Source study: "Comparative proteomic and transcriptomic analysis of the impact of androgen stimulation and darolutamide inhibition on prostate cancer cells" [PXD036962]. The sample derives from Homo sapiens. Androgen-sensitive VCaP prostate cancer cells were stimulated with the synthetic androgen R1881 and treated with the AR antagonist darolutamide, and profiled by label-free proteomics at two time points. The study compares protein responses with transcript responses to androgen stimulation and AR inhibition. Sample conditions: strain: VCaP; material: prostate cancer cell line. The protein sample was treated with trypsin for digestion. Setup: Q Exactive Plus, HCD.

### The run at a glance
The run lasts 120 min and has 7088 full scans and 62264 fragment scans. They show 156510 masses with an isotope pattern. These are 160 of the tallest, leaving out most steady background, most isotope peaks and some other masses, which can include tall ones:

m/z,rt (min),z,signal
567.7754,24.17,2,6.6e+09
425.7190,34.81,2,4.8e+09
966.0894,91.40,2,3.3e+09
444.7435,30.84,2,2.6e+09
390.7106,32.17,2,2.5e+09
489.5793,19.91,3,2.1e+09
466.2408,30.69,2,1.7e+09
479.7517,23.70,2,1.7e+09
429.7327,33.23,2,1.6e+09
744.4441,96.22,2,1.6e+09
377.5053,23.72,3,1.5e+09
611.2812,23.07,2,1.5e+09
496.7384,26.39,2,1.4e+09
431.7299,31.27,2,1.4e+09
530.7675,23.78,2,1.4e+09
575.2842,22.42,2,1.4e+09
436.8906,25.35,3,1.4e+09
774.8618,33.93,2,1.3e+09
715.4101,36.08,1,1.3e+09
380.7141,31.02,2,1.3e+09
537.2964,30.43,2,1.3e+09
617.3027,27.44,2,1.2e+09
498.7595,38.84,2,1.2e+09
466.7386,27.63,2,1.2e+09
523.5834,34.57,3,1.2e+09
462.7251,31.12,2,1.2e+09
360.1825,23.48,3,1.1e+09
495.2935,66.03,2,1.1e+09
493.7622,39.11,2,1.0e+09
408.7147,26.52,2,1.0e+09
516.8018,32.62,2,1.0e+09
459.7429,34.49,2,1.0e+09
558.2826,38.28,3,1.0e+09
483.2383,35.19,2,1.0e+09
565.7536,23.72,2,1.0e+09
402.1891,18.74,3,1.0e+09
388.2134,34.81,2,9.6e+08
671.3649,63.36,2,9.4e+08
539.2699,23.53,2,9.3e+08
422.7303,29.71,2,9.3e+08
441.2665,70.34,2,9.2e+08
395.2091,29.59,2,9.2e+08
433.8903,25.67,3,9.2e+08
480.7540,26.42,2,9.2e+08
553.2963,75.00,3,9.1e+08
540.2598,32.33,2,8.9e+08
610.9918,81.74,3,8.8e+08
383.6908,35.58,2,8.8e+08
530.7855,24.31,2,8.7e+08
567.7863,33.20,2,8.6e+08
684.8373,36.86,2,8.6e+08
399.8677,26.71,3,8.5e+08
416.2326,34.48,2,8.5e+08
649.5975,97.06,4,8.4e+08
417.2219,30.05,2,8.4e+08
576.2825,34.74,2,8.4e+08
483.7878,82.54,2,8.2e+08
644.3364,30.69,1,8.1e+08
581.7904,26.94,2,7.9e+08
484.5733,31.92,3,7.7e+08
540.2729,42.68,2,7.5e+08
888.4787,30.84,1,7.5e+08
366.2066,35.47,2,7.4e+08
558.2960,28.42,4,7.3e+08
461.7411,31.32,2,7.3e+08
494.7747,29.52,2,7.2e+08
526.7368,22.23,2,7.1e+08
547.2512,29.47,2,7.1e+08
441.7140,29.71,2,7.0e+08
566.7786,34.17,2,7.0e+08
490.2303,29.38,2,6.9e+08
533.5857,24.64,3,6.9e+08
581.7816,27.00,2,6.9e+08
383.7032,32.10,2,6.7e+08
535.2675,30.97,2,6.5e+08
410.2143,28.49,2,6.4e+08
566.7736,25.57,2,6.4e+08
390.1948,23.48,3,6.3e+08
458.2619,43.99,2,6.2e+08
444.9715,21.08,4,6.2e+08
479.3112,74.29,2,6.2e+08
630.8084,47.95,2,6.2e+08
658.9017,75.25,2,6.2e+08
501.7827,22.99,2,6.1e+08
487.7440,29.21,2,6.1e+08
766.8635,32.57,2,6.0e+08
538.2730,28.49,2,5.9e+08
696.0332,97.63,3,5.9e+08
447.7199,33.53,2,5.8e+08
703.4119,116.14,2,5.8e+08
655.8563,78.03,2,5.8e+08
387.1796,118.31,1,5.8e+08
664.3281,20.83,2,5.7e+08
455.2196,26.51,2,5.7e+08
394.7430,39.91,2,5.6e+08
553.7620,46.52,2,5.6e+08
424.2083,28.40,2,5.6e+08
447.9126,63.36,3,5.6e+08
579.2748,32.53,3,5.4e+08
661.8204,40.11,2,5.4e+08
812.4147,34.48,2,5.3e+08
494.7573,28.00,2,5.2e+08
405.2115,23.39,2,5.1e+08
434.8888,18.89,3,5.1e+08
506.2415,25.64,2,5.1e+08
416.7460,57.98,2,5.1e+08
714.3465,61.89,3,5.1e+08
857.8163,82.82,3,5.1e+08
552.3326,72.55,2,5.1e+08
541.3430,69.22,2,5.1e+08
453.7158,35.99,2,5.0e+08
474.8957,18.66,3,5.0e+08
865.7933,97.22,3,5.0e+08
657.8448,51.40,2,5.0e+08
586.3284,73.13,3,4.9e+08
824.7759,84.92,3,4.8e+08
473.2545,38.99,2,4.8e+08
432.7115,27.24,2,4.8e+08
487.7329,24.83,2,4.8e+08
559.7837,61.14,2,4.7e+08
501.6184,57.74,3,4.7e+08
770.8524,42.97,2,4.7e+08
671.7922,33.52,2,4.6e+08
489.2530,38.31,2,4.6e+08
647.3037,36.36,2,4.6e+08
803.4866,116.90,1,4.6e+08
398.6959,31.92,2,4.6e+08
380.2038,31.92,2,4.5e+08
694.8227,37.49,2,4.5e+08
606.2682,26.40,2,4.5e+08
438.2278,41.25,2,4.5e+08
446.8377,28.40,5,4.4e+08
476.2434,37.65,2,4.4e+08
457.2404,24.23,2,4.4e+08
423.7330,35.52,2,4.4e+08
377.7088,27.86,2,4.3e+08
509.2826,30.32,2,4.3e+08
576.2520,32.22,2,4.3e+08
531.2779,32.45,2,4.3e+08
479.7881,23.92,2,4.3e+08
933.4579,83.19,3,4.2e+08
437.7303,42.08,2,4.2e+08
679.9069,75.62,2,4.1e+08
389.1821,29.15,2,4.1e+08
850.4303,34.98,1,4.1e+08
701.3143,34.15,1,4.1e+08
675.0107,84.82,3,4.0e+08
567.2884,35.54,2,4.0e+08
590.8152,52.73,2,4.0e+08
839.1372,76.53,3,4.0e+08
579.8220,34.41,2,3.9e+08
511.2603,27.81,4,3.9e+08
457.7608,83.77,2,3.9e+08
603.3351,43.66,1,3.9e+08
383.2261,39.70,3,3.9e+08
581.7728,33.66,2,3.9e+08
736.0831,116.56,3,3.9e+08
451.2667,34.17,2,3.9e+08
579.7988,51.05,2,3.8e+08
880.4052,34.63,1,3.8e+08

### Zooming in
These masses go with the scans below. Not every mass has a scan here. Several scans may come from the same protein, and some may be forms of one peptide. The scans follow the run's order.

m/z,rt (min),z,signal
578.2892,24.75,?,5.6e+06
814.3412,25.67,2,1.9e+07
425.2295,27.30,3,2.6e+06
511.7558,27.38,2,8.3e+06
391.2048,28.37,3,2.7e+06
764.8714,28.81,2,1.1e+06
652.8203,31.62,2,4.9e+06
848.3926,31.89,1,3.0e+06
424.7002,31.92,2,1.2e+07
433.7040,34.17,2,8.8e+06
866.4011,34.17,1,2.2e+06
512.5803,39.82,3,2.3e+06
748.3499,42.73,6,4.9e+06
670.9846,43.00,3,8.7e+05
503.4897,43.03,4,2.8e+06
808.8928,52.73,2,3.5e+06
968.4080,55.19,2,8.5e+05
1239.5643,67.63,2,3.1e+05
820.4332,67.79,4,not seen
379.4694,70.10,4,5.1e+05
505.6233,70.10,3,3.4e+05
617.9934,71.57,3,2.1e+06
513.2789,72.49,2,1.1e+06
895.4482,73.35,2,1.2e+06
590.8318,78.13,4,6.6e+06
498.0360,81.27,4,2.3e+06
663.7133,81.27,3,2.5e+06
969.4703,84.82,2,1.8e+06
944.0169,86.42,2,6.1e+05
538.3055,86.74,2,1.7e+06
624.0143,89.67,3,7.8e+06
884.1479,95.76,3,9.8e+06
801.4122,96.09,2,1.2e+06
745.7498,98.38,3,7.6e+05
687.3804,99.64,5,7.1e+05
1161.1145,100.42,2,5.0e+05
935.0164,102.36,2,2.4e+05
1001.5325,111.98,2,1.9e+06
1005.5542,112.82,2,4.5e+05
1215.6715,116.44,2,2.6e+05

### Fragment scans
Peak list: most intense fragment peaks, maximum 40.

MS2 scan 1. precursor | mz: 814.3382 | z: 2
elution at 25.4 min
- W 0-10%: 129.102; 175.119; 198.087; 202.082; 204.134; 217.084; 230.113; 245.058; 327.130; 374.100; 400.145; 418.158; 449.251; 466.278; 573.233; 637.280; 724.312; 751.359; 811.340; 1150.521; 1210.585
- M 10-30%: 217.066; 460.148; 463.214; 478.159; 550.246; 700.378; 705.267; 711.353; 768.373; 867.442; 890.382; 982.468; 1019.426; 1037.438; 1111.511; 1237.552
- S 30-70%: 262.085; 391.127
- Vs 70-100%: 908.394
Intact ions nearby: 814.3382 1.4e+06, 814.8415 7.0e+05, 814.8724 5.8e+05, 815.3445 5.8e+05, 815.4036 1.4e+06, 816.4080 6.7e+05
Fragment assignments: y2 +GK (204.134); y5 +GSN(deam) (463.214); y6 +S (550.246); y7 +S (637.280); y8 +S (724.312); y9 +S (811.340); y10 +P (908.394); y11 +E (1037.438); y12 +L (1150.521); y13 +S (1237.552); b2 +M(ox)N (262.085); b3 +E (391.127); b4 +S (478.159); y1-H2O (129.102); y10-H2O (890.382); y11-H2O (1019.426); b2-CH4SO (198.087); b2-NH3 (245.058); b3-CH4SO (327.130); b3-NH3 (374.100); b4-H2O (460.148); b5-H2O (573.233)
Shortlist:
* M(ox)NESLEPSSSSGSN(deam)GK	90%
Source protein: Ras-related protein Rab-3D (RAB3D, O95716)

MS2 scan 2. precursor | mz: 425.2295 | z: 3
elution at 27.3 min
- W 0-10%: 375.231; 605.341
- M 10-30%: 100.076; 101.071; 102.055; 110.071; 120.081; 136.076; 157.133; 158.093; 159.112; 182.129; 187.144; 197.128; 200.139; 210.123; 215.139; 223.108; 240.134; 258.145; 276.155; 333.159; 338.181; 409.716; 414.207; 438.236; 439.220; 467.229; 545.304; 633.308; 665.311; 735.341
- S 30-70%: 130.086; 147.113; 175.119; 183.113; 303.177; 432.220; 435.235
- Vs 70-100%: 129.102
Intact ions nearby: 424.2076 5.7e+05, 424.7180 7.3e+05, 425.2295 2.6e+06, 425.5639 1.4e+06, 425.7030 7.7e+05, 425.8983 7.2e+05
Fragment assignments: y1 +K (147.113); y2 +E (276.155); y5 +EEV (633.308); y7++ +GK (409.716); y8++ +D (467.229); y1-H2O (129.102); y1-NH3 (130.086); y2-H2O (258.145); b2-H2O (210.123); b4-H2O (438.236); b4-NH3 (439.220); a1 (101.071); a2 (200.139); E immonium (102.055)
Shortlist:
* QVLDGKEEVEK	90%
Source protein: TATA element modulatory factor (TMF1, P82094)

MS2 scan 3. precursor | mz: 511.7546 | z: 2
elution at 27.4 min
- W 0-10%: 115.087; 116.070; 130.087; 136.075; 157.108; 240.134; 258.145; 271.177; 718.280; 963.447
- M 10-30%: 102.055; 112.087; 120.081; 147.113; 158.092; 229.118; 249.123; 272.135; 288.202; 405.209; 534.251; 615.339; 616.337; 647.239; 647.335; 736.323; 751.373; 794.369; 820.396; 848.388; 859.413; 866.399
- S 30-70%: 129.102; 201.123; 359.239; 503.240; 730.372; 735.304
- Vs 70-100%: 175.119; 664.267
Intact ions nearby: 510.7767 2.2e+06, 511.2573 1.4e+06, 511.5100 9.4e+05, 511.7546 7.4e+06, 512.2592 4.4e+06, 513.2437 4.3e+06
Fragment assignments: y1 +R (175.119); y2 +L (288.202); y3 +A (359.239); y6 +NYD (751.373); y7 +D (866.399); b2 +RD (272.135); b5 +NYD (664.267); b6 +A (735.304); b7 +L (848.388); y1-H2O (157.108); y1-NH3 (158.092); y2-NH3 (271.177); b5-NH3 (647.239); b6-NH3 (718.280); a7 (820.396); precursor-NH3++ (503.240); R-NH3 immonium (112.087); Y immonium (136.075)
Shortlist:
* RDNYDALR	99%
Source protein: Inactive ubiquitin thioesterase OTULINL (OTULINL, Q9NUU6)
Probable co-eluting peptide: VEM(ox)LETER [z=2] - b2 (229.118); y3 (405.209); y4 (534.251); y5 (647.335); y6 (794.369)

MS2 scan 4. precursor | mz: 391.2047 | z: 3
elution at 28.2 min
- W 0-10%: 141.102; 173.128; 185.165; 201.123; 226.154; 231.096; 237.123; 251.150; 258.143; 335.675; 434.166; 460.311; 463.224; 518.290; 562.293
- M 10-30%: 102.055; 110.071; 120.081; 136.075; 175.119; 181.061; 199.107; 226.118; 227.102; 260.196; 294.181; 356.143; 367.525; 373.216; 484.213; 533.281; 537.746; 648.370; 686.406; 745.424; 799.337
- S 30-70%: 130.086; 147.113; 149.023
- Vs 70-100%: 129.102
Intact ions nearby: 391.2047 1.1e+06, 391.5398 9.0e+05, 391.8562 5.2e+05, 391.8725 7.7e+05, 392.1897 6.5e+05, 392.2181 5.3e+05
Fragment assignments: y1 +K (147.113); y2 +F (294.181); y5 +PKE (648.370); y6 +P (745.424); y6++ (373.216); y9+++ +PEE (367.525); y1-H2O (129.102); y1-NH3 (130.086); a2 (141.102); internal PEE (356.143); E immonium (102.055); F immonium (120.081)
Shortlist:
* APEEPPKEFK	90%
Source protein: UPF0690 protein C1orf52 (C1orf52, Q8N6N3)

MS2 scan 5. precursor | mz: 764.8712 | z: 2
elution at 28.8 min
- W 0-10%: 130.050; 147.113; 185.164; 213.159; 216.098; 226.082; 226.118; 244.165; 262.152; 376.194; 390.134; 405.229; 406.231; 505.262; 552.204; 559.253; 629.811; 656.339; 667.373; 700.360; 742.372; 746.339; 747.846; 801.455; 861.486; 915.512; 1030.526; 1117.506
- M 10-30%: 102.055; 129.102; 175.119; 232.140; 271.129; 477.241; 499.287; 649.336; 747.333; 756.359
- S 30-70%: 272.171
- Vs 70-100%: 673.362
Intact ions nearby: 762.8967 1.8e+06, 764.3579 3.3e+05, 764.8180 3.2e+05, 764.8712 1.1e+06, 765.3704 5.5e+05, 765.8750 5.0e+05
Fragment assignments: y1 +R (175.119); y2 +S (262.152); y3 +N (376.194); y4 +T (477.241); y6 +PV (673.362); y7 +K (801.455); y9 +DN (1030.526); y11++ +NN (629.811); b2 +(fo)-LE (271.129); y6-NH3 (656.339); precursor-NH3++ (756.359); internal TN (216.098); E immonium (102.055)
Shortlist:
* (fo)-LENNDNKPVTNSR	90%
Source protein: YTH domain-containing family protein 3 (YTHDF3, Q7Z739) (or a close relative)

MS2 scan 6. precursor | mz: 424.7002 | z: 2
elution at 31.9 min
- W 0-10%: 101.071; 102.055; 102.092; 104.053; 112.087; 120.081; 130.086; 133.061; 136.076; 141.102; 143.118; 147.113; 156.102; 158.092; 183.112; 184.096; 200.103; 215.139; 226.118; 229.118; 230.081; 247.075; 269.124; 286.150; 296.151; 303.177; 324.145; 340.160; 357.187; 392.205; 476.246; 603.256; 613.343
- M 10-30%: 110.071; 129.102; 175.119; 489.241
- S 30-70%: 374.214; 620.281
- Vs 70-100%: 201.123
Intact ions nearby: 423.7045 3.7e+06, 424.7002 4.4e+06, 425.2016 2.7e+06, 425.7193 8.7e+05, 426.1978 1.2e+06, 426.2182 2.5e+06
Fragment assignments: y1 +R (175.119); y2 +Q (303.177); y3 +A (374.214); y4 +D (489.241); y5 +M (620.281); b2 +DI (229.118); y1-NH3 (158.092); y2-NH3 (286.150); y3-NH3 (357.187); y5-NH3 (603.256); a2 (201.123); internal AQ (200.103); internal MD (247.075); Q immonium (101.071); M immonium (104.053); R-NH3 immonium (112.087)
Shortlist:
* DIMDAQR	99%
Source protein: Signal recognition particle receptor subunit alpha (SRPRA, P08240)

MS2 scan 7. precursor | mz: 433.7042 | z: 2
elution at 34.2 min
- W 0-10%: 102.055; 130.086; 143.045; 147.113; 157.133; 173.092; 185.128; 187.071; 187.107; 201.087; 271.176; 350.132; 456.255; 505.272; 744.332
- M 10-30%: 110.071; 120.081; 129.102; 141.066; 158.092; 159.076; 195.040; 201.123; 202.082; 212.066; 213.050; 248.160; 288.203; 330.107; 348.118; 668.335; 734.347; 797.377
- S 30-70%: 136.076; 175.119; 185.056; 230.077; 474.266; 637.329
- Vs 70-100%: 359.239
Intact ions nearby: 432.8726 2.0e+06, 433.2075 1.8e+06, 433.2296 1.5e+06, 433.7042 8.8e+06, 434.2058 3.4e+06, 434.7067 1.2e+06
Against scan 3, this peptide measures about 156.10 Da lighter. Shared peaks include that scan's y1, y2 and y3.
Fragment assignments: y1 +R (175.119); y2 +L (288.203); y3 +A (359.239); y4 +D (474.266); y5 +Y (637.329); b2 +DN (230.077); y1-NH3 (158.092); y2-NH3 (271.176); y4-H2O (456.255); y6-NH3 (734.347); b2-H2O (212.066); b2-NH3 (213.050); a2 (202.082); internal AL-CO (157.133); internal DA-CO (159.076); internal AL (185.128); internal DA (187.071); internal YDA (350.132); Y immonium (136.076)
Shortlist:
* DNYDALR	99%
Source protein: Inactive ubiquitin thioesterase OTULINL (OTULINL, Q9NUU6)

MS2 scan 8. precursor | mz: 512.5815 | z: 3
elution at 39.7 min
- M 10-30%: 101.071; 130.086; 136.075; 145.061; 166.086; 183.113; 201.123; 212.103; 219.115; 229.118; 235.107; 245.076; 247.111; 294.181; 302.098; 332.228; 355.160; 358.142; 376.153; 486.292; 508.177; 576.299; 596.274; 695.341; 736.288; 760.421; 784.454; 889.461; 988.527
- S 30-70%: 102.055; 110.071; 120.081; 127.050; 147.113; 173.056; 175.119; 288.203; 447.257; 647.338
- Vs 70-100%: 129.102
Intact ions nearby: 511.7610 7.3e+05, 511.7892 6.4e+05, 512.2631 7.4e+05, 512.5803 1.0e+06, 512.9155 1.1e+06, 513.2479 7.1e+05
Fragment assignments: none
Shortlist: unidentified

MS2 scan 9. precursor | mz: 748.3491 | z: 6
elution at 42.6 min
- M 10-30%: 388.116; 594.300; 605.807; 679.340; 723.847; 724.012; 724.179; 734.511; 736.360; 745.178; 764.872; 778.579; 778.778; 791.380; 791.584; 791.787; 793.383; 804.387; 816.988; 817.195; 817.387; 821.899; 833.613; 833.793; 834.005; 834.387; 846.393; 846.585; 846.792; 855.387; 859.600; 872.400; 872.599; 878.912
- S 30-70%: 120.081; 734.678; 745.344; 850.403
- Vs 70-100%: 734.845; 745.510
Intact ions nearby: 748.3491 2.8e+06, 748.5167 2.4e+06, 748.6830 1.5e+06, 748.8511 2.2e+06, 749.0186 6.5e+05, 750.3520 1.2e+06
Fragment assignments: none
Shortlist: no reliable match

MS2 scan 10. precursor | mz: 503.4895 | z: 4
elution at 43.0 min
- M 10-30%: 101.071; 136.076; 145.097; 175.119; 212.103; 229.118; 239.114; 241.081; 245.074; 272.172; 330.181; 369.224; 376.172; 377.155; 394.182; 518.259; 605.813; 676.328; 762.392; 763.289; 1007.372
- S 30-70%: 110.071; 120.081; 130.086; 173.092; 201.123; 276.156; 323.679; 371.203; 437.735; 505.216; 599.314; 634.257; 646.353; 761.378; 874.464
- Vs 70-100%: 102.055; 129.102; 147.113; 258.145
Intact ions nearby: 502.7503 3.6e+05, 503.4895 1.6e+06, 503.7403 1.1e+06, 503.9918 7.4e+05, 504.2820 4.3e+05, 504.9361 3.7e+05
Fragment assignments: y1 +K (147.113); y2 +E (276.156); y5 +VRD (646.353); y5++ (323.679); y6 +D (761.378); y7 +L (874.464); y7++ (437.735); b3 +QQH (394.182); y1-H2O (129.102); y1-NH3 (130.086); y2-H2O (258.145); b2-H2O (239.114); b3-H2O (376.172); b3-NH3 (377.155); b4-NH3 (505.216); b5-NH3 (634.257); b8-NH3 (1007.372); a1 (101.071); internal DI-CO (201.123); internal DI (229.118); internal DVR (371.203); E immonium (102.055); H immonium (110.071)
Shortlist:
* QQHQEEEDILDVRDEK	90%
Source protein: G patch domain-containing protein 4 (GPATCH4, Q5T3I0)

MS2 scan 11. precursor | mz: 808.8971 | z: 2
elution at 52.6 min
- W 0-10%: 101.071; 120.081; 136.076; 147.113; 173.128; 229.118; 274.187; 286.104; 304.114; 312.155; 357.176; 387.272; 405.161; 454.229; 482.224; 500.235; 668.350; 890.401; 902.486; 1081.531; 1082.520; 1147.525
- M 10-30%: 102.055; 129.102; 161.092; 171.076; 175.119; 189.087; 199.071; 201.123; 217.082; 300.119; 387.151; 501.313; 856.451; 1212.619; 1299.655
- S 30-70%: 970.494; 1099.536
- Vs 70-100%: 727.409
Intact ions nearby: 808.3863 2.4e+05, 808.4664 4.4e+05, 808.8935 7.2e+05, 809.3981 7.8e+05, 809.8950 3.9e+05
Fragment assignments: y1 +R (175.119); y2 +V (274.187); y3 +L (387.272); y4 +N (501.313); y6 +PE (727.409); y7 +E (856.451); y8 +N (970.494); y9 +E (1099.536); y10 +L (1212.619); y11 +S (1299.655); b2 +TS (189.087); b4 +ES (405.161); y9-H2O (1081.531); b2-H2O (171.076); b3-H2O (300.119); b4-H2O (387.151); b5-H2O (500.235); a2 (161.092); internal SL-CO (173.128); internal SE-H2O (199.071); internal SL (201.123); internal SE (217.082); internal SES-H2O (286.104); internal SES (304.114); internal LEN (357.176); internal PENL (454.229); E immonium (102.055)
Shortlist:
* TSESLENEPENLVR	99%
Source protein: Chromodomain-helicase-DNA-binding protein 6 (CHD6, Q8TD26)

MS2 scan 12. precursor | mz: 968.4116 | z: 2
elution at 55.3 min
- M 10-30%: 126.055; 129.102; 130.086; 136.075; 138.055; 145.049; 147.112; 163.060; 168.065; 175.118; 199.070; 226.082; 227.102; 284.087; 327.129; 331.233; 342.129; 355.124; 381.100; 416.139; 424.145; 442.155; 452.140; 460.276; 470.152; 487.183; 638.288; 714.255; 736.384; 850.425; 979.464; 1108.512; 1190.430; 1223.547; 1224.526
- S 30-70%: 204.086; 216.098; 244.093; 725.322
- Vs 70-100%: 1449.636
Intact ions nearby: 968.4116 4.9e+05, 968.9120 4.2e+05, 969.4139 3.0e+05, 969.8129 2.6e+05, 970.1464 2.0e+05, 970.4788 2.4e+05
Fragment assignments: y1 +K (147.112); y3 +AI (331.233); y4 +E (460.276); y6 +FE (736.384); y7 +N (850.425); y8 +E (979.464); y9 +E (1108.512); y10 +D (1223.547); y12 +PE (1449.636); y12++ (725.322); b2 +NE (244.093); b4 +N(deam)G (416.139); b5 +A (487.183); y1-H2O (129.102); y1-NH3 (130.086); b2-H2O (226.082); b5-NH3 (470.152); a2 (216.098); internal PE (227.102); internal PED (342.129); internal PEDEEN (714.255)
Shortlist:
* NEN(deam)GAPEDEENFEEAIK	98%
Source protein: NEDD8-activating enzyme E1 regulatory subunit (NAE1, Q13564)

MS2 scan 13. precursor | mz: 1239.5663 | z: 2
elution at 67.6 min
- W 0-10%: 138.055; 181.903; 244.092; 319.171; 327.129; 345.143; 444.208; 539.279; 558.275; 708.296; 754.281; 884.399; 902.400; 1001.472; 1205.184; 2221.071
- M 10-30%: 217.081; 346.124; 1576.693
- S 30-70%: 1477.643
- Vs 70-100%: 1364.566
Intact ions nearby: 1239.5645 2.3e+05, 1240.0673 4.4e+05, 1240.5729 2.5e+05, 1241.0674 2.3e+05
Fragment assignments: y3 +SGR (319.171); y6 +MEE (708.296); y12 (1364.566); y13 +I (1477.643); y14 +V (1576.693); b2 +SE (217.081); b3 +E (346.124); b8 (902.400); b9 +V (1001.472); b8-H2O (884.399); internal NE (244.092); internal VNET (444.208)
Shortlist:
* SEEVNETLVIPTEEAEMEESGR	90%
Source protein: TATA element modulatory factor (TMF1, P82094)

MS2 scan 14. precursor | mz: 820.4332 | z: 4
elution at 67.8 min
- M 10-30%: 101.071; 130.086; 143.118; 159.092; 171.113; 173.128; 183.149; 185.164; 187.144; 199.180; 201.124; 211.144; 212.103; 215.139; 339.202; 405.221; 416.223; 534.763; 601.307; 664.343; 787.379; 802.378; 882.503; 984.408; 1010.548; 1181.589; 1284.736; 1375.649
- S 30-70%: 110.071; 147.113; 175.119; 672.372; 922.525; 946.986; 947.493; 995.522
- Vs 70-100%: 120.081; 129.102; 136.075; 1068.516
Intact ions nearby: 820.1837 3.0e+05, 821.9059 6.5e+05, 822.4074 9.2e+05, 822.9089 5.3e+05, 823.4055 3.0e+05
Fragment assignments: y1 +R (175.119); y4 +PGS (416.223); y6 +GQ (601.307); y10 (1068.516); y10++ (534.763); y11 +I (1181.589); y18++ (946.986); y19++ +P (995.522); b6 (672.372); b8 +PL (882.503); b9 +Q (1010.548); internal LG-CO (143.118); internal LG (171.113); internal PL-CO (183.149); internal PL (211.144); internal NP (212.103); internal QPL (339.202); internal GHIP (405.221); Q immonium (101.071); H immonium (110.071); Y immonium (136.075); y18++ iso1 (947.493)
Shortlist:
* YPLLGQPLQYNPPAVLHGHIPNQQGQPGSR selected as M+2	85%
* none of these	15%
Source protein: R3H domain-containing protein 1 (R3HDM1, Q15032)

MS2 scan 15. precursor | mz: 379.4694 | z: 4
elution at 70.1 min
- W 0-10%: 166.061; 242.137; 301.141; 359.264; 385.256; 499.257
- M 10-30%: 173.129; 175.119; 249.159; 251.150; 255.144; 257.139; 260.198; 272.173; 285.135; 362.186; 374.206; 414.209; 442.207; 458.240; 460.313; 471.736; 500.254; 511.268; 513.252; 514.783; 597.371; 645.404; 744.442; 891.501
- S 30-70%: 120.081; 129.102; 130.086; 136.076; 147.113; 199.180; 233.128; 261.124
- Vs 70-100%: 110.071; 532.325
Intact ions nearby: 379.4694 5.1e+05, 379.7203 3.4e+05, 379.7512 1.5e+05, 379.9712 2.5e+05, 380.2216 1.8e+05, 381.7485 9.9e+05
Fragment assignments: y1 +K (147.113); y2 +L (260.198); y3 +V (359.264); y4 +T (460.313); y5 +H (597.371); y6 +F (744.442); y7 +F (891.501); y8++ +H (514.783); b3 +LPY (374.206); y1-H2O (129.102); y1-NH3 (130.086); internal PY-CO (233.128); internal IH (251.150); internal HF-CO (257.139); internal PY (261.124); internal HF (285.135); internal PYIH (511.268); H immonium (110.071); F immonium (120.081); Y immonium (136.076)
Shortlist:
* LPYIHFFHTVLK	99%
Source protein: Protein DENND6A (DENND6A, Q8IWF6)

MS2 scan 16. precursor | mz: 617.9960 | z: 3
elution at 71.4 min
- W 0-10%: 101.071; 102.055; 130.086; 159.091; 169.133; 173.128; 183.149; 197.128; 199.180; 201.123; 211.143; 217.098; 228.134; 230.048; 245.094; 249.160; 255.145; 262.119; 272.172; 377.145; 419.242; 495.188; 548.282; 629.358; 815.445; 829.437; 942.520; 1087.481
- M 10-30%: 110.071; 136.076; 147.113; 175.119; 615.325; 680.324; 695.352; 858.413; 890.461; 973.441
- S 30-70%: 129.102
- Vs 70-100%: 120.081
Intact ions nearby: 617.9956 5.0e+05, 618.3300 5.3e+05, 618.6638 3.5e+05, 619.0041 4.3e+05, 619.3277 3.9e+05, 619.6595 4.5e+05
Fragment assignments: y1 +K (147.113); y5 (615.325); y7 +SL (815.445); b6 (680.324); b8 +PL (890.461); y1-H2O (129.102); y1-NH3 (130.086); internal SL-CO (173.128); internal PL-CO (183.149); internal SL (201.123); internal PL (211.143); E immonium (102.055); H immonium (110.071); F immonium (120.081); Y immonium (136.076)
Shortlist:
* KSETYAPLFSLPSFHK	90%
Source protein: Serine/threonine-protein kinase SMG1 (SMG1, Q96Q15)

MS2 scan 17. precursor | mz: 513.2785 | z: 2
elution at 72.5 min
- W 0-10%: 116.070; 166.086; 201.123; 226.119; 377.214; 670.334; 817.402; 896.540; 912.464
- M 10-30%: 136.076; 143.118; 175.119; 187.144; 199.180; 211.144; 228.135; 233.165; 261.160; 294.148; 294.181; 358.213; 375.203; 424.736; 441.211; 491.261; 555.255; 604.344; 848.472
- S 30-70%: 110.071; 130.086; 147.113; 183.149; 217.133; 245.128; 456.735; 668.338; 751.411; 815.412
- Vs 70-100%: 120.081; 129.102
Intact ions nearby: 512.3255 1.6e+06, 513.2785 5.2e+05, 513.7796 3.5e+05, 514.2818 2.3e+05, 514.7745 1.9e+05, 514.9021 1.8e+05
Fragment assignments: y1 +K (147.113); y2 +M(ox) (294.148); y3 +F (441.211); y4 +N (555.255); y5 +I (668.338); y6 +F (815.412); y7 +P (912.464); y7++ (456.735); b2 +LP (211.144); b3 +F (358.213); y1-H2O (129.102); y1-NH3 (130.086); y4-CH4SO (491.261); y5-CH4SO (604.344); y6-CH4SO (751.411); y7-CH4SO++ (424.736); a2 (183.149); internal PF-CO (217.133); internal IN (228.135); internal FI-CO (233.165); internal PF (245.128); internal FI (261.160); internal FIN (375.203); F immonium (120.081)
Shortlist:
* LPFINFM(ox)K	99%
Source protein: Arylsulfatase K (ARSK, Q6UWY0)

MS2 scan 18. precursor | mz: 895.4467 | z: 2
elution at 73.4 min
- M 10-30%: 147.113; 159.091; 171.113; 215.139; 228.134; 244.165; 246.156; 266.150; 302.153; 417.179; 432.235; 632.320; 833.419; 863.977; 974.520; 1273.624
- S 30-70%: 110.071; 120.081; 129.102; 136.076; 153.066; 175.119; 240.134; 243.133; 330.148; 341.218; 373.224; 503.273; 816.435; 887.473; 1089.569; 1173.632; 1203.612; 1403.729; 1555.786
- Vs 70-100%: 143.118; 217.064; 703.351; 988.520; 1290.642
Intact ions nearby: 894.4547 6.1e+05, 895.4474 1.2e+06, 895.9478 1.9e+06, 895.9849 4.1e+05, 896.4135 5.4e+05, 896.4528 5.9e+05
Fragment assignments: none
Shortlist: no confident match

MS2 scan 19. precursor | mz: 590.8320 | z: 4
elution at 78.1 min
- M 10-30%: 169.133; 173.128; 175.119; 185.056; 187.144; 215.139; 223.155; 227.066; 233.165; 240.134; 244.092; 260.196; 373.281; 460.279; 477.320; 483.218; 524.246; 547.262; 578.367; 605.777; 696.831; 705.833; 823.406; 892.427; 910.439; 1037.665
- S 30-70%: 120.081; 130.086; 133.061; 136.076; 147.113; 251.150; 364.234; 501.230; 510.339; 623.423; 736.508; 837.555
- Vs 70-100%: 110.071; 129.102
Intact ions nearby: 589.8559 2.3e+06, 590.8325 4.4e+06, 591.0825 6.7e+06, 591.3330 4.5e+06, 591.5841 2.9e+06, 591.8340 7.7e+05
Fragment assignments: y1 +K (147.113); y2 +L (260.196); y3 +L (373.281); y3++ (187.144); y4 +H (510.339); y5 +L (623.423); y6 +L (736.508); y7 +T (837.555); y9 +SL (1037.665); b2 +DQ (244.092); b4 +KE (501.230); b9++ (524.246); b10++ +Y (605.777); b12++ +LS (705.833); y1-H2O (129.102); y1-NH3 (130.086); b2-NH3 (227.066); b4-H2O (483.218); b12-H2O++ (696.831); internal LT (215.139); internal LH-CO (223.155); internal LH (251.150); internal LLH (364.234); internal LLHL (477.320); internal PPSHQ (547.262); H immonium (110.071); Y immonium (136.076)
Shortlist:
* DQKEPPSHQYLSLTLLHLLK	99%
Source protein: Ubiquitin carboxyl-terminal hydrolase 30 (USP30, Q70CQ3)

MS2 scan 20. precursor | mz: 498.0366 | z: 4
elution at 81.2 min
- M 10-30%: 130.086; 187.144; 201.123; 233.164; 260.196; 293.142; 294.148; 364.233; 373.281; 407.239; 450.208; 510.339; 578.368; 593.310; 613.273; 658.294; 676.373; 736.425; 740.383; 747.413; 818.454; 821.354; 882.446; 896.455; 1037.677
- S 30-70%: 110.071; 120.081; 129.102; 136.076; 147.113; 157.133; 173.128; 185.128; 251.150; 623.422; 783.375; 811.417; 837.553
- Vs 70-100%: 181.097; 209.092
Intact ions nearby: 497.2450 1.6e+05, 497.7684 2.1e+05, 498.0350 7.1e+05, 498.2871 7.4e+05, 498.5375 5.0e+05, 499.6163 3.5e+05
Relative to scan 19, this peptide measures about 371.18 Da lighter. The peaks in common include scan 19's y1, y2, y3, y3++, y4, y5, y7 and y9.
Fragment assignments: y1 +K (147.113); y2 +L (260.196); y3 +L (373.281); y3++ (187.144); y4 +H (510.339); y5 +L (623.422); y7 +TL (837.553); y9 +SL (1037.677); y1-H2O (129.102); y1-NH3 (130.086); b2-H2O (209.092); b6-H2O (658.294); b7-H2O (821.354); internal LLH (364.233); internal PSHQ (450.208); internal PSHQY (613.273); H immonium (110.071); Y immonium (136.076)
Shortlist:
* EPPSHQYLSLTLLHLLK	90%
Source protein: Ubiquitin carboxyl-terminal hydrolase 30 (USP30, Q70CQ3)

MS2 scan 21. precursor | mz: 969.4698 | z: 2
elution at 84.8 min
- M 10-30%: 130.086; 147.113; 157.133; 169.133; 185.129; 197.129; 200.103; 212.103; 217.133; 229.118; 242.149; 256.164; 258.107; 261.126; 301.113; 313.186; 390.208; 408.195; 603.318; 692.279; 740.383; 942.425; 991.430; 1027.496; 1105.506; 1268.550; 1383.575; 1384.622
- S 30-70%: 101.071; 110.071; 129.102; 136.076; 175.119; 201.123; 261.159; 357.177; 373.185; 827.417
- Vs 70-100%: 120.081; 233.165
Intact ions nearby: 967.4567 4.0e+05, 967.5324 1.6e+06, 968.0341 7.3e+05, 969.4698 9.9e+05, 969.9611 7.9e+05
Fragment assignments: y1 +K (147.113); y8 (1027.496); b2 +FI (261.159); b3 +M(ox) (408.195); y1-H2O (129.102); y1-NH3 (130.086); y2-NH3 (261.126); a2 (233.165); Q immonium (101.071); F immonium (120.081); Y immonium (136.076)
Shortlist:
* FIM(ox)LYQVTEVYEQMK	65%
* FIMLYQVTEVYEQM(ox)K	25%
Source protein: Inactive ubiquitin thioesterase OTULINL (OTULINL, Q9NUU6)

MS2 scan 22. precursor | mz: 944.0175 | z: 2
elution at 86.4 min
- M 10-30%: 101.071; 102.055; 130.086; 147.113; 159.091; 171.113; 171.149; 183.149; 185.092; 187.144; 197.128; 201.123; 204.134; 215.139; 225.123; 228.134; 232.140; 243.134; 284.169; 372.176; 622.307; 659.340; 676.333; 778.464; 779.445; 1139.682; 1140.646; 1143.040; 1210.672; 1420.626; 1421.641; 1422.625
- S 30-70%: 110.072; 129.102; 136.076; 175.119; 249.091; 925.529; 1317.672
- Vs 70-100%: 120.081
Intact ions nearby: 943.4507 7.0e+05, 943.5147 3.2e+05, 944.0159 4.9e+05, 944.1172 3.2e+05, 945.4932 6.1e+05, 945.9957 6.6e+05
Fragment assignments: y1 +K (147.113); y2 +H (284.169); y7 (778.464); y8 +F (925.529); y11 +ATI (1210.672); b2 +M(ox)T (249.091); b6 (676.333); y1-H2O (129.102); y1-NH3 (130.086); b2-CH4SO (185.092); H immonium (110.072); F immonium (120.081)
Shortlist:
* M(ox)TSLNLATIFGPNLLHK selected as M+1	70%
* none of these	30%
Source protein: Rho GTPase-activating protein 6 (ARHGAP6, O43182), if the peptide is right

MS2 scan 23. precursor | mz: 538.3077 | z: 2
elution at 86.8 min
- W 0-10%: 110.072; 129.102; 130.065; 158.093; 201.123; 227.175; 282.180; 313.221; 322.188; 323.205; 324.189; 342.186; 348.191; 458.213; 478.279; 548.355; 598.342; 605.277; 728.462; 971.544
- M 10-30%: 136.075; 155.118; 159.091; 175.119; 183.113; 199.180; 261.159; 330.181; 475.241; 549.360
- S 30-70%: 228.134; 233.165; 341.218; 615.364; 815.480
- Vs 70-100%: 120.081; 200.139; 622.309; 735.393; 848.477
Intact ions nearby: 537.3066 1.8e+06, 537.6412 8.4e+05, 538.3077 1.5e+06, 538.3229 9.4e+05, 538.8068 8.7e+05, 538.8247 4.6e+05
Fragment assignments: y1 +R (175.119); y4 +GWG (475.241); y5 +F (622.309); y6 +I (735.393); y7 +L (848.477); b2 +NL (228.134); b3 +L (341.218); y1-NH3 (158.093); y4-NH3 (458.213); y5-NH3 (605.277); b3-H2O (323.205); b3-NH3 (324.189); a2 (200.139); a3 (313.221); internal LL-CO (199.180); internal LL (227.175); internal IF-CO (233.165); internal IF (261.159); F immonium (120.081); W immonium (159.091)
Shortlist:
* NLLIFGWGR	99%
Source protein: Chromodomain-helicase-DNA-binding protein 6 (CHD6, Q8TD26)

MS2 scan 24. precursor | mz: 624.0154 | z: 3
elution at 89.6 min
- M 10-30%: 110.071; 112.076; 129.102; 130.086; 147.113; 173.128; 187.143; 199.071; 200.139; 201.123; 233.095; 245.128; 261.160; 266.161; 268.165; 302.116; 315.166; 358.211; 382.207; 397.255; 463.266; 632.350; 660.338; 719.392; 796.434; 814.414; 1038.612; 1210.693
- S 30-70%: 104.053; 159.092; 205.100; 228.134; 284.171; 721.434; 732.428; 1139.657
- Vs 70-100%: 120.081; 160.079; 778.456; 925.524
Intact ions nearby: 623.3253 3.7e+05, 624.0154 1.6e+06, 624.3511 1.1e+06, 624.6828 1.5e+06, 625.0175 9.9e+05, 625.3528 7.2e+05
Fragment assignments: y1 +K (147.113); y2 +H (284.171); y3 +L (397.255); y6 +PNL (721.434); y7 +G (778.456); y8 +F (925.524); y8++ (463.266); y9 +I (1038.612); y10 +T (1139.657); y11 +A (1210.693); b2 +MT (233.095); b6 (660.338); y1-H2O (129.102); y1-NH3 (130.086); y2-H2O (266.161); b3-H2O (302.116); b8-H2O (814.414); a2 (205.100); internal SL-CO (173.128); internal LN-CO (200.139); internal SL (201.123); internal LN (228.134); internal IF (261.160); internal SLN (315.166); internal GPNL (382.207); M immonium (104.053); H immonium (110.071); F immonium (120.081)
Shortlist:
* MTSLNLATIFGPNLLHK	99%
Source protein: Rho GTPase-activating protein 6 (ARHGAP6, O43182)

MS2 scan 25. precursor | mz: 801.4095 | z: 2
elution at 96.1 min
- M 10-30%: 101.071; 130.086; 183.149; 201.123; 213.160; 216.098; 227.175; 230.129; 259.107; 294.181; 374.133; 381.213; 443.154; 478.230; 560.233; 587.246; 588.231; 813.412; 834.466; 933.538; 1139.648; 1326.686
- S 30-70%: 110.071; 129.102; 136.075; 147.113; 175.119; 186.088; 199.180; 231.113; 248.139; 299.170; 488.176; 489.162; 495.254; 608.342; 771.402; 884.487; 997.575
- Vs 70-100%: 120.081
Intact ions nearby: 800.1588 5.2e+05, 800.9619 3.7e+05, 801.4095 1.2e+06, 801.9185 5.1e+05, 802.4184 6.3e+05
Fragment assignments: y1 +K (147.113); y2 +F (294.181); y3 +S (381.213); y4 +N (495.254); y5 +L (608.342); y6 +Y (771.402); y7 +I (884.487); y8 +L (997.575); y11 +DDV (1326.686); y1-H2O (129.102); y1-NH3 (130.086); y4-NH3 (478.230); b2-NH3 (259.107); b3-NH3 (374.133); b4-H2O (488.176); b4-NH3 (489.162); b5-H2O (587.246); b5-NH3 (588.231); b7-H2O (813.412); a1 (101.071); a2 (248.139); internal LI-CO (199.180); internal VL (213.160); internal LI (227.175); F immonium (120.081); Y immonium (136.075)
Shortlist:
* QFDDVLIYLNSFK	90%
Source protein: Intraflagellar transport protein 56 (IFT56, A0AVF1)

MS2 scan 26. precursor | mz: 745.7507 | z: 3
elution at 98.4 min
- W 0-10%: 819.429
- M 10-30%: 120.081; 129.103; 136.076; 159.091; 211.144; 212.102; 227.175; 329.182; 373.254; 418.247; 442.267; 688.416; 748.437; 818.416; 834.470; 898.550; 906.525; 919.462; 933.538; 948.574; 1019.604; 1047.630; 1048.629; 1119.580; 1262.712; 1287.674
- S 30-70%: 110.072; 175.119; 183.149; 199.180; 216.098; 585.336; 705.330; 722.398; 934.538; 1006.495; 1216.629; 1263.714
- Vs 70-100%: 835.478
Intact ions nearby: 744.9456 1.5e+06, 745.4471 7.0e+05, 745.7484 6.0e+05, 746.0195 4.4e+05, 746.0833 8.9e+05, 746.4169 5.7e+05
Fragment assignments: y1 +R (175.119); y5 (705.330); y6 +I (818.416); y7 +T (919.462); y8 +S (1006.495); y9 +L (1119.580); y10 +P (1216.629); y11 +A (1287.674); b7 (722.398); b8 +I (835.478); b8++ (418.247); b9 +I (948.574); b10 +A (1019.604); internal PL-CO (183.149); internal LI-CO (199.180); internal PL (211.144); internal TN (216.098); internal LI (227.175); internal ITN (329.182); H immonium (110.072); F immonium (120.081); W immonium (159.091)
Shortlist:
* GIHGPFLIIAPLSTITNWER	99%
Source protein: Chromodomain-helicase-DNA-binding protein 6 (CHD6, Q8TD26)

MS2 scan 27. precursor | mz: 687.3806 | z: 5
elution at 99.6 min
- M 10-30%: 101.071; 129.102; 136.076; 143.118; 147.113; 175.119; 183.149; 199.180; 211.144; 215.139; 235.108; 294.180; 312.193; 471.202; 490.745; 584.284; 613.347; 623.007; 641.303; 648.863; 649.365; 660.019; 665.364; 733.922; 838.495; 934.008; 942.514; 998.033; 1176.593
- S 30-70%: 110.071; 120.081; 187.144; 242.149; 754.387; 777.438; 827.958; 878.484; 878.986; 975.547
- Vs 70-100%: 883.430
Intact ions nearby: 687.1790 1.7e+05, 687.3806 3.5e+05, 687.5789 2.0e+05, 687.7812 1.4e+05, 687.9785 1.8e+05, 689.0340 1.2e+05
Fragment assignments: y1 +R (175.119); y7 (838.495); y8 +H (975.547); y10++ +HL (613.347); y11++ +A (648.863); y13++ +GL (733.922); y14++ +S (777.438); y15++ +T (827.958); y16++ +T (878.484); y17++ +Q (942.514); b4 (471.202); b5 +L (584.284); b6 +G (641.303); b7 +L (754.387); b8 +E (883.430); b9++ +P (490.745); y17-NH3++ (934.008); y18-NH3++ (998.033); b11-H2O (1176.593); a2 (235.108); internal PI-CO (183.149); internal IT-CO (187.144); internal PI (211.144); internal IT (215.139); internal LQ (242.149); internal PIT-H2O (294.180); internal PIT (312.193); Q immonium (101.071); H immonium (110.071); F immonium (120.081); y11++ iso1 (649.365); y16++ iso1 (878.986)
Shortlist:
* DFAHLGLEPITLLQQTTSGLAHLHSLNIVHR selected as M+1	98%
Source protein: Serine/threonine-protein kinase/endoribonuclease IRE1 (ERN1, O75460)

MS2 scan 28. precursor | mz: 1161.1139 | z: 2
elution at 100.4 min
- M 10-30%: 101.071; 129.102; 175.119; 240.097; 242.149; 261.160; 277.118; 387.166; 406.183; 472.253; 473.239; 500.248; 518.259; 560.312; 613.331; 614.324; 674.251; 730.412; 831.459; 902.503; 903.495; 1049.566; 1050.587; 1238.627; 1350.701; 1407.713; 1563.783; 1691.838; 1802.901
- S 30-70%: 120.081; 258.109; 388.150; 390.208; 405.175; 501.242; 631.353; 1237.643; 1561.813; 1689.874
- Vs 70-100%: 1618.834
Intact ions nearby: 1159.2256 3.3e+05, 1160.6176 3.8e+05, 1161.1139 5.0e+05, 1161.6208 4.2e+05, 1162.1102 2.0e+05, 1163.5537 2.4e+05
Fragment assignments: y1 +R (175.119); y3 +SQ (390.208); y5 +GI (560.312); y7 +VA (730.412); y8 +T (831.459); y9 +A (902.503); y10 +F (1049.566); y12 +GM (1237.643); y13 +L (1350.701); y16 +PGG (1561.813); y17 +G (1618.834); b2 +QE (258.109); b3 +F (405.175); b4 +L (518.259); b5 +L (631.353); b17 (1689.874); b2-H2O (240.097); b3-H2O (387.166); b3-NH3 (388.150); b4-H2O (500.248); b4-NH3 (501.242); b5-H2O (613.331); b5-NH3 (614.324); a1 (101.071); internal LAG (242.149); internal FL (261.160); internal EF (277.118); F immonium (120.081)
Shortlist:
* QEFLLAGPGGLGMFATVAGISQR selected as M+1	99%
Source protein: Transforming growth factor-beta receptor-associated protein 1 (TGFBRAP1, Q8WUH2)

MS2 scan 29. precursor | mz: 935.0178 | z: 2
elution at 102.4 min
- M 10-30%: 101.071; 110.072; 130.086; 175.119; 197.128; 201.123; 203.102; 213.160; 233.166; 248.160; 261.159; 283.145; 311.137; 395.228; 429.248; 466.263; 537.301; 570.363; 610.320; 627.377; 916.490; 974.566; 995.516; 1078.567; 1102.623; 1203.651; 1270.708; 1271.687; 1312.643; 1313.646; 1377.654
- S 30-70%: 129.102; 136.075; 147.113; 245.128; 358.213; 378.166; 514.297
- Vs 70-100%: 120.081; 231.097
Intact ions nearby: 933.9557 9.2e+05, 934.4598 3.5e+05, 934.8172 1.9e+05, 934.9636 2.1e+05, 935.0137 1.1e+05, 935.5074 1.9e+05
Fragment assignments: y1 +R (175.119); y4 +PLE (514.297); y5 +I (627.377); y8 +SFI (974.566); y9 +Q (1102.623); y10 +T (1203.651); b2 +YF (311.137); a2 (283.145); Q immonium (101.071); F immonium (120.081); Y immonium (136.075)
Shortlist:
* YFLELTQSFIIPLER	99%
Source protein: Protein DENND6A (DENND6A, Q8IWF6)

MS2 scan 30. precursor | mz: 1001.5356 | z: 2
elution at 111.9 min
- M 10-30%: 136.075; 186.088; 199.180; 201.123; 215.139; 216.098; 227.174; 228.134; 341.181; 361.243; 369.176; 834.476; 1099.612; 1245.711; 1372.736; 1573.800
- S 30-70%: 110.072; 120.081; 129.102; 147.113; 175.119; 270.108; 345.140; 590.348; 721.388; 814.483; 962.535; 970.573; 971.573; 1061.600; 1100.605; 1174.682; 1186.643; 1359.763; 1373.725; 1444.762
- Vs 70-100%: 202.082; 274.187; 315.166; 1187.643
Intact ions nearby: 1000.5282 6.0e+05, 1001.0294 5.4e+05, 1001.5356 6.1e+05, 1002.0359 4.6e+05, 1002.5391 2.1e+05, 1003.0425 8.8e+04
Fragment assignments: y1 +K (147.113); y3 +TL (361.243); y5 +TQ (590.348); y6 +M (721.388); y7 +L (834.476); y8 +Q (962.535); y9 +V (1061.600); y10 +L (1174.682); y11 +A (1245.711); y12 +N (1359.763); b2 +GQ (186.088); y1-H2O (129.102); b3-NH3 (270.108); internal TNE (345.140)
Shortlist:
* GQTNEINALVQLMTQTLK	99%
Source protein: Serine/threonine-protein kinase Nek4 (NEK4, P51957)

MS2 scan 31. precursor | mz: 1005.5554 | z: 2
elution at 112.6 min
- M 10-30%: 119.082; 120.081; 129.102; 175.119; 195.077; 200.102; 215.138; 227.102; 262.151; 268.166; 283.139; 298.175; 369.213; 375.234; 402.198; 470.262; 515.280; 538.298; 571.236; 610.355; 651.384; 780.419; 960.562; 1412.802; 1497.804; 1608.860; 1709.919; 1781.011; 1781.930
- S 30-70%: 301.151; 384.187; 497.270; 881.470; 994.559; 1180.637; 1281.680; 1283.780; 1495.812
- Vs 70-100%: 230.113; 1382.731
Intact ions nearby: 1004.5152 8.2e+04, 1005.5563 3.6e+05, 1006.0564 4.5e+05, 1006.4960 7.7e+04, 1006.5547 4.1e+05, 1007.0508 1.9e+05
Fragment assignments: y1 +R (175.119); y2 +S (262.151); y3 +L (375.234); y4 +Y (538.298); y5 +L (651.384); y6 +E (780.419); y7 +T (881.470); y8 +L (994.559); y9 +W (1180.637); y10 +T (1281.680); y11 +T (1382.731); y12 +L (1495.812); b2 +TQ (230.113); b3 +A (301.151); b4 +T (402.198); b5 +L (515.280); b3-H2O (283.139); b4-H2O (384.187); b5-H2O (497.270); b6-H2O (610.355); internal QA (200.102); internal TL (215.138)
Shortlist:
* TQATLLTTWLTELYLSR	99%
Source protein: Vacuolar protein sorting-associated protein 18 homolog (VPS18, Q9P253)

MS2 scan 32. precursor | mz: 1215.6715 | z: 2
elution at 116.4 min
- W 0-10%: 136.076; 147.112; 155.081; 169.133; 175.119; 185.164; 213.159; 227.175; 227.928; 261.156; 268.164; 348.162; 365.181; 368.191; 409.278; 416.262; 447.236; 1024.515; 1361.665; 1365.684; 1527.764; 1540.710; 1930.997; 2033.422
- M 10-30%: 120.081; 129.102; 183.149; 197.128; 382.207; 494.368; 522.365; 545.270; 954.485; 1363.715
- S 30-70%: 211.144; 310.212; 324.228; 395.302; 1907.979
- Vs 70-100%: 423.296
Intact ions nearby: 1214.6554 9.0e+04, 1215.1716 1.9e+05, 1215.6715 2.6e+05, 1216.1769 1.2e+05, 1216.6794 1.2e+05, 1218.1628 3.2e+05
Fragment assignments: y1 +K (147.112); y2 +N (261.156); y12 (1363.715); y17 (1907.979); y17++ (954.485); b2 +VP (197.128); b3 +L (310.212); b4 +L (423.296); b5 +V (522.365); y1-H2O (129.102); a2 (169.133); a4 (395.302); a5 (494.368); internal PG (155.081); internal PL-CO (183.149); internal LV-CO (185.164); internal PL (211.144); internal LV (213.159); internal LL (227.175); internal PGL (268.164); internal PLL (324.228); internal PGLN (382.207); internal PGLNY (545.270); F immonium (120.081); Y immonium (136.076)
Shortlist:
* VPLLVPGLNYPLETFVESLSNK selected as M+1	90%
Source protein: BBSome complex member BBS1 (BBS1, Q8NFJ9)

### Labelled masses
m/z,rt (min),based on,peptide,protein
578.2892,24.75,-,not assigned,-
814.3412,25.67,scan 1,M(ox)NESLEPSSSSGSN(deam)GK,RAB3D
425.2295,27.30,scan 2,QVLDGKEEVEK,TMF1
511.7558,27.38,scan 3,RDNYDALR,OTULINL
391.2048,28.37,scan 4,APEEPPKEFK,C1orf52
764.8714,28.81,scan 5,(fo)-LENNDNKPVTNSR,YTHDF3 (or a close relative)
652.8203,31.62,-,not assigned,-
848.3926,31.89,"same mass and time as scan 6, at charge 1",DIMDAQR,SRPRA
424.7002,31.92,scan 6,DIMDAQR,SRPRA
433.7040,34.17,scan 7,DNYDALR,OTULINL
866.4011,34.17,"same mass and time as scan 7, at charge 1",DNYDALR,OTULINL
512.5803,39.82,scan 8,not assigned,-
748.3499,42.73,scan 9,not assigned,-
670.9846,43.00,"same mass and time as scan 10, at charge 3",QQHQEEEDILDVRDEK,GPATCH4
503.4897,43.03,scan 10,QQHQEEEDILDVRDEK,GPATCH4
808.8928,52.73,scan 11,TSESLENEPENLVR,CHD6
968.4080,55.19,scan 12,NEN(deam)GAPEDEENFEEAIK,NAE1
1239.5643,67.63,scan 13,SEEVNETLVIPTEEAEMEESGR,TMF1
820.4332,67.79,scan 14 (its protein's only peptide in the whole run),YPLLGQPLQYNPPAVLHGHIPNQQGQPGSR selected as M+2,R3HDM1 (rests on one peptide)
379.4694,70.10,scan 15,LPYIHFFHTVLK,DENND6A
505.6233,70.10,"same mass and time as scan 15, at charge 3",LPYIHFFHTVLK,DENND6A
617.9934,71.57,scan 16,KSETYAPLFSLPSFHK,SMG1
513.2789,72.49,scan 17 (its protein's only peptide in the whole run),LPFINFM(ox)K,ARSK (rests on one peptide)
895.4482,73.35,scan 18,not assigned,-
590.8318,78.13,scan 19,DQKEPPSHQYLSLTLLHLLK,USP30
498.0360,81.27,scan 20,EPPSHQYLSLTLLHLLK,USP30
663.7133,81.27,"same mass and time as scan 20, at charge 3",EPPSHQYLSLTLLHLLK,USP30
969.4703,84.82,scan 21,FIM(ox)LYQVTEVYEQMK (site uncertain),OTULINL
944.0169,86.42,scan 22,M(ox)TSLNLATIFGPNLLHK selected as M+1 (uncertain),"ARHGAP6, if the peptide is right"
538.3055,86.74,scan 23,NLLIFGWGR,CHD6
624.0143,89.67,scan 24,MTSLNLATIFGPNLLHK,ARHGAP6
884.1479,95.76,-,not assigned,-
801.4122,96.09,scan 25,QFDDVLIYLNSFK,IFT56
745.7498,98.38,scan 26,GIHGPFLIIAPLSTITNWER,CHD6
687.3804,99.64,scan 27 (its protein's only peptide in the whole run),DFAHLGLEPITLLQQTTSGLAHLHSLNIVHR selected as M+1,ERN1 (rests on one peptide)
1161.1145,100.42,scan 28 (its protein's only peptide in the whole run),QEFLLAGPGGLGMFATVAGISQR selected as M+1,TGFBRAP1 (rests on one peptide)
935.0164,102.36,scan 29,YFLELTQSFIIPLER,DENND6A
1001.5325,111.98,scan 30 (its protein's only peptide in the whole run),GQTNEINALVQLMTQTLK,NEK4 (rests on one peptide)
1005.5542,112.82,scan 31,TQATLLTTWLTELYLSR,VPS18
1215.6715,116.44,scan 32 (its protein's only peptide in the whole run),VPLLVPGLNYPLETFVESLSNK selected as M+1,BBS1 (rests on one peptide)

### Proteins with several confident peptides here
- Scans 2 and 13: 2 peptides of TATA element modulatory factor (TMF1, P82094). These scans cover residues 377-398 and 609-619 of its 1093 residues.
- Scans 3, 7 and 21: 3 peptides of Inactive ubiquitin thioesterase OTULINL (OTULINL, Q9NUU6). These scans cover residues 135-142 and 245-259 of its 356 residues.
- Scans 11, 23 and 26: 3 peptides of Chromodomain-helicase-DNA-binding protein 6 (CHD6, Q8TD26). These scans cover residues 507-526, 1103-1111 and 1651-1664 of its 2715 residues.
- Scans 15 and 29: 2 peptides of Protein DENND6A (DENND6A, Q8IWF6). These scans cover residues 179-190 and 439-453 of its 608 residues.
- Scans 19 and 20: 2 peptides of Ubiquitin carboxyl-terminal hydrolase 30 (USP30, Q70CQ3). These scans cover residues 106-125 of its 517 residues.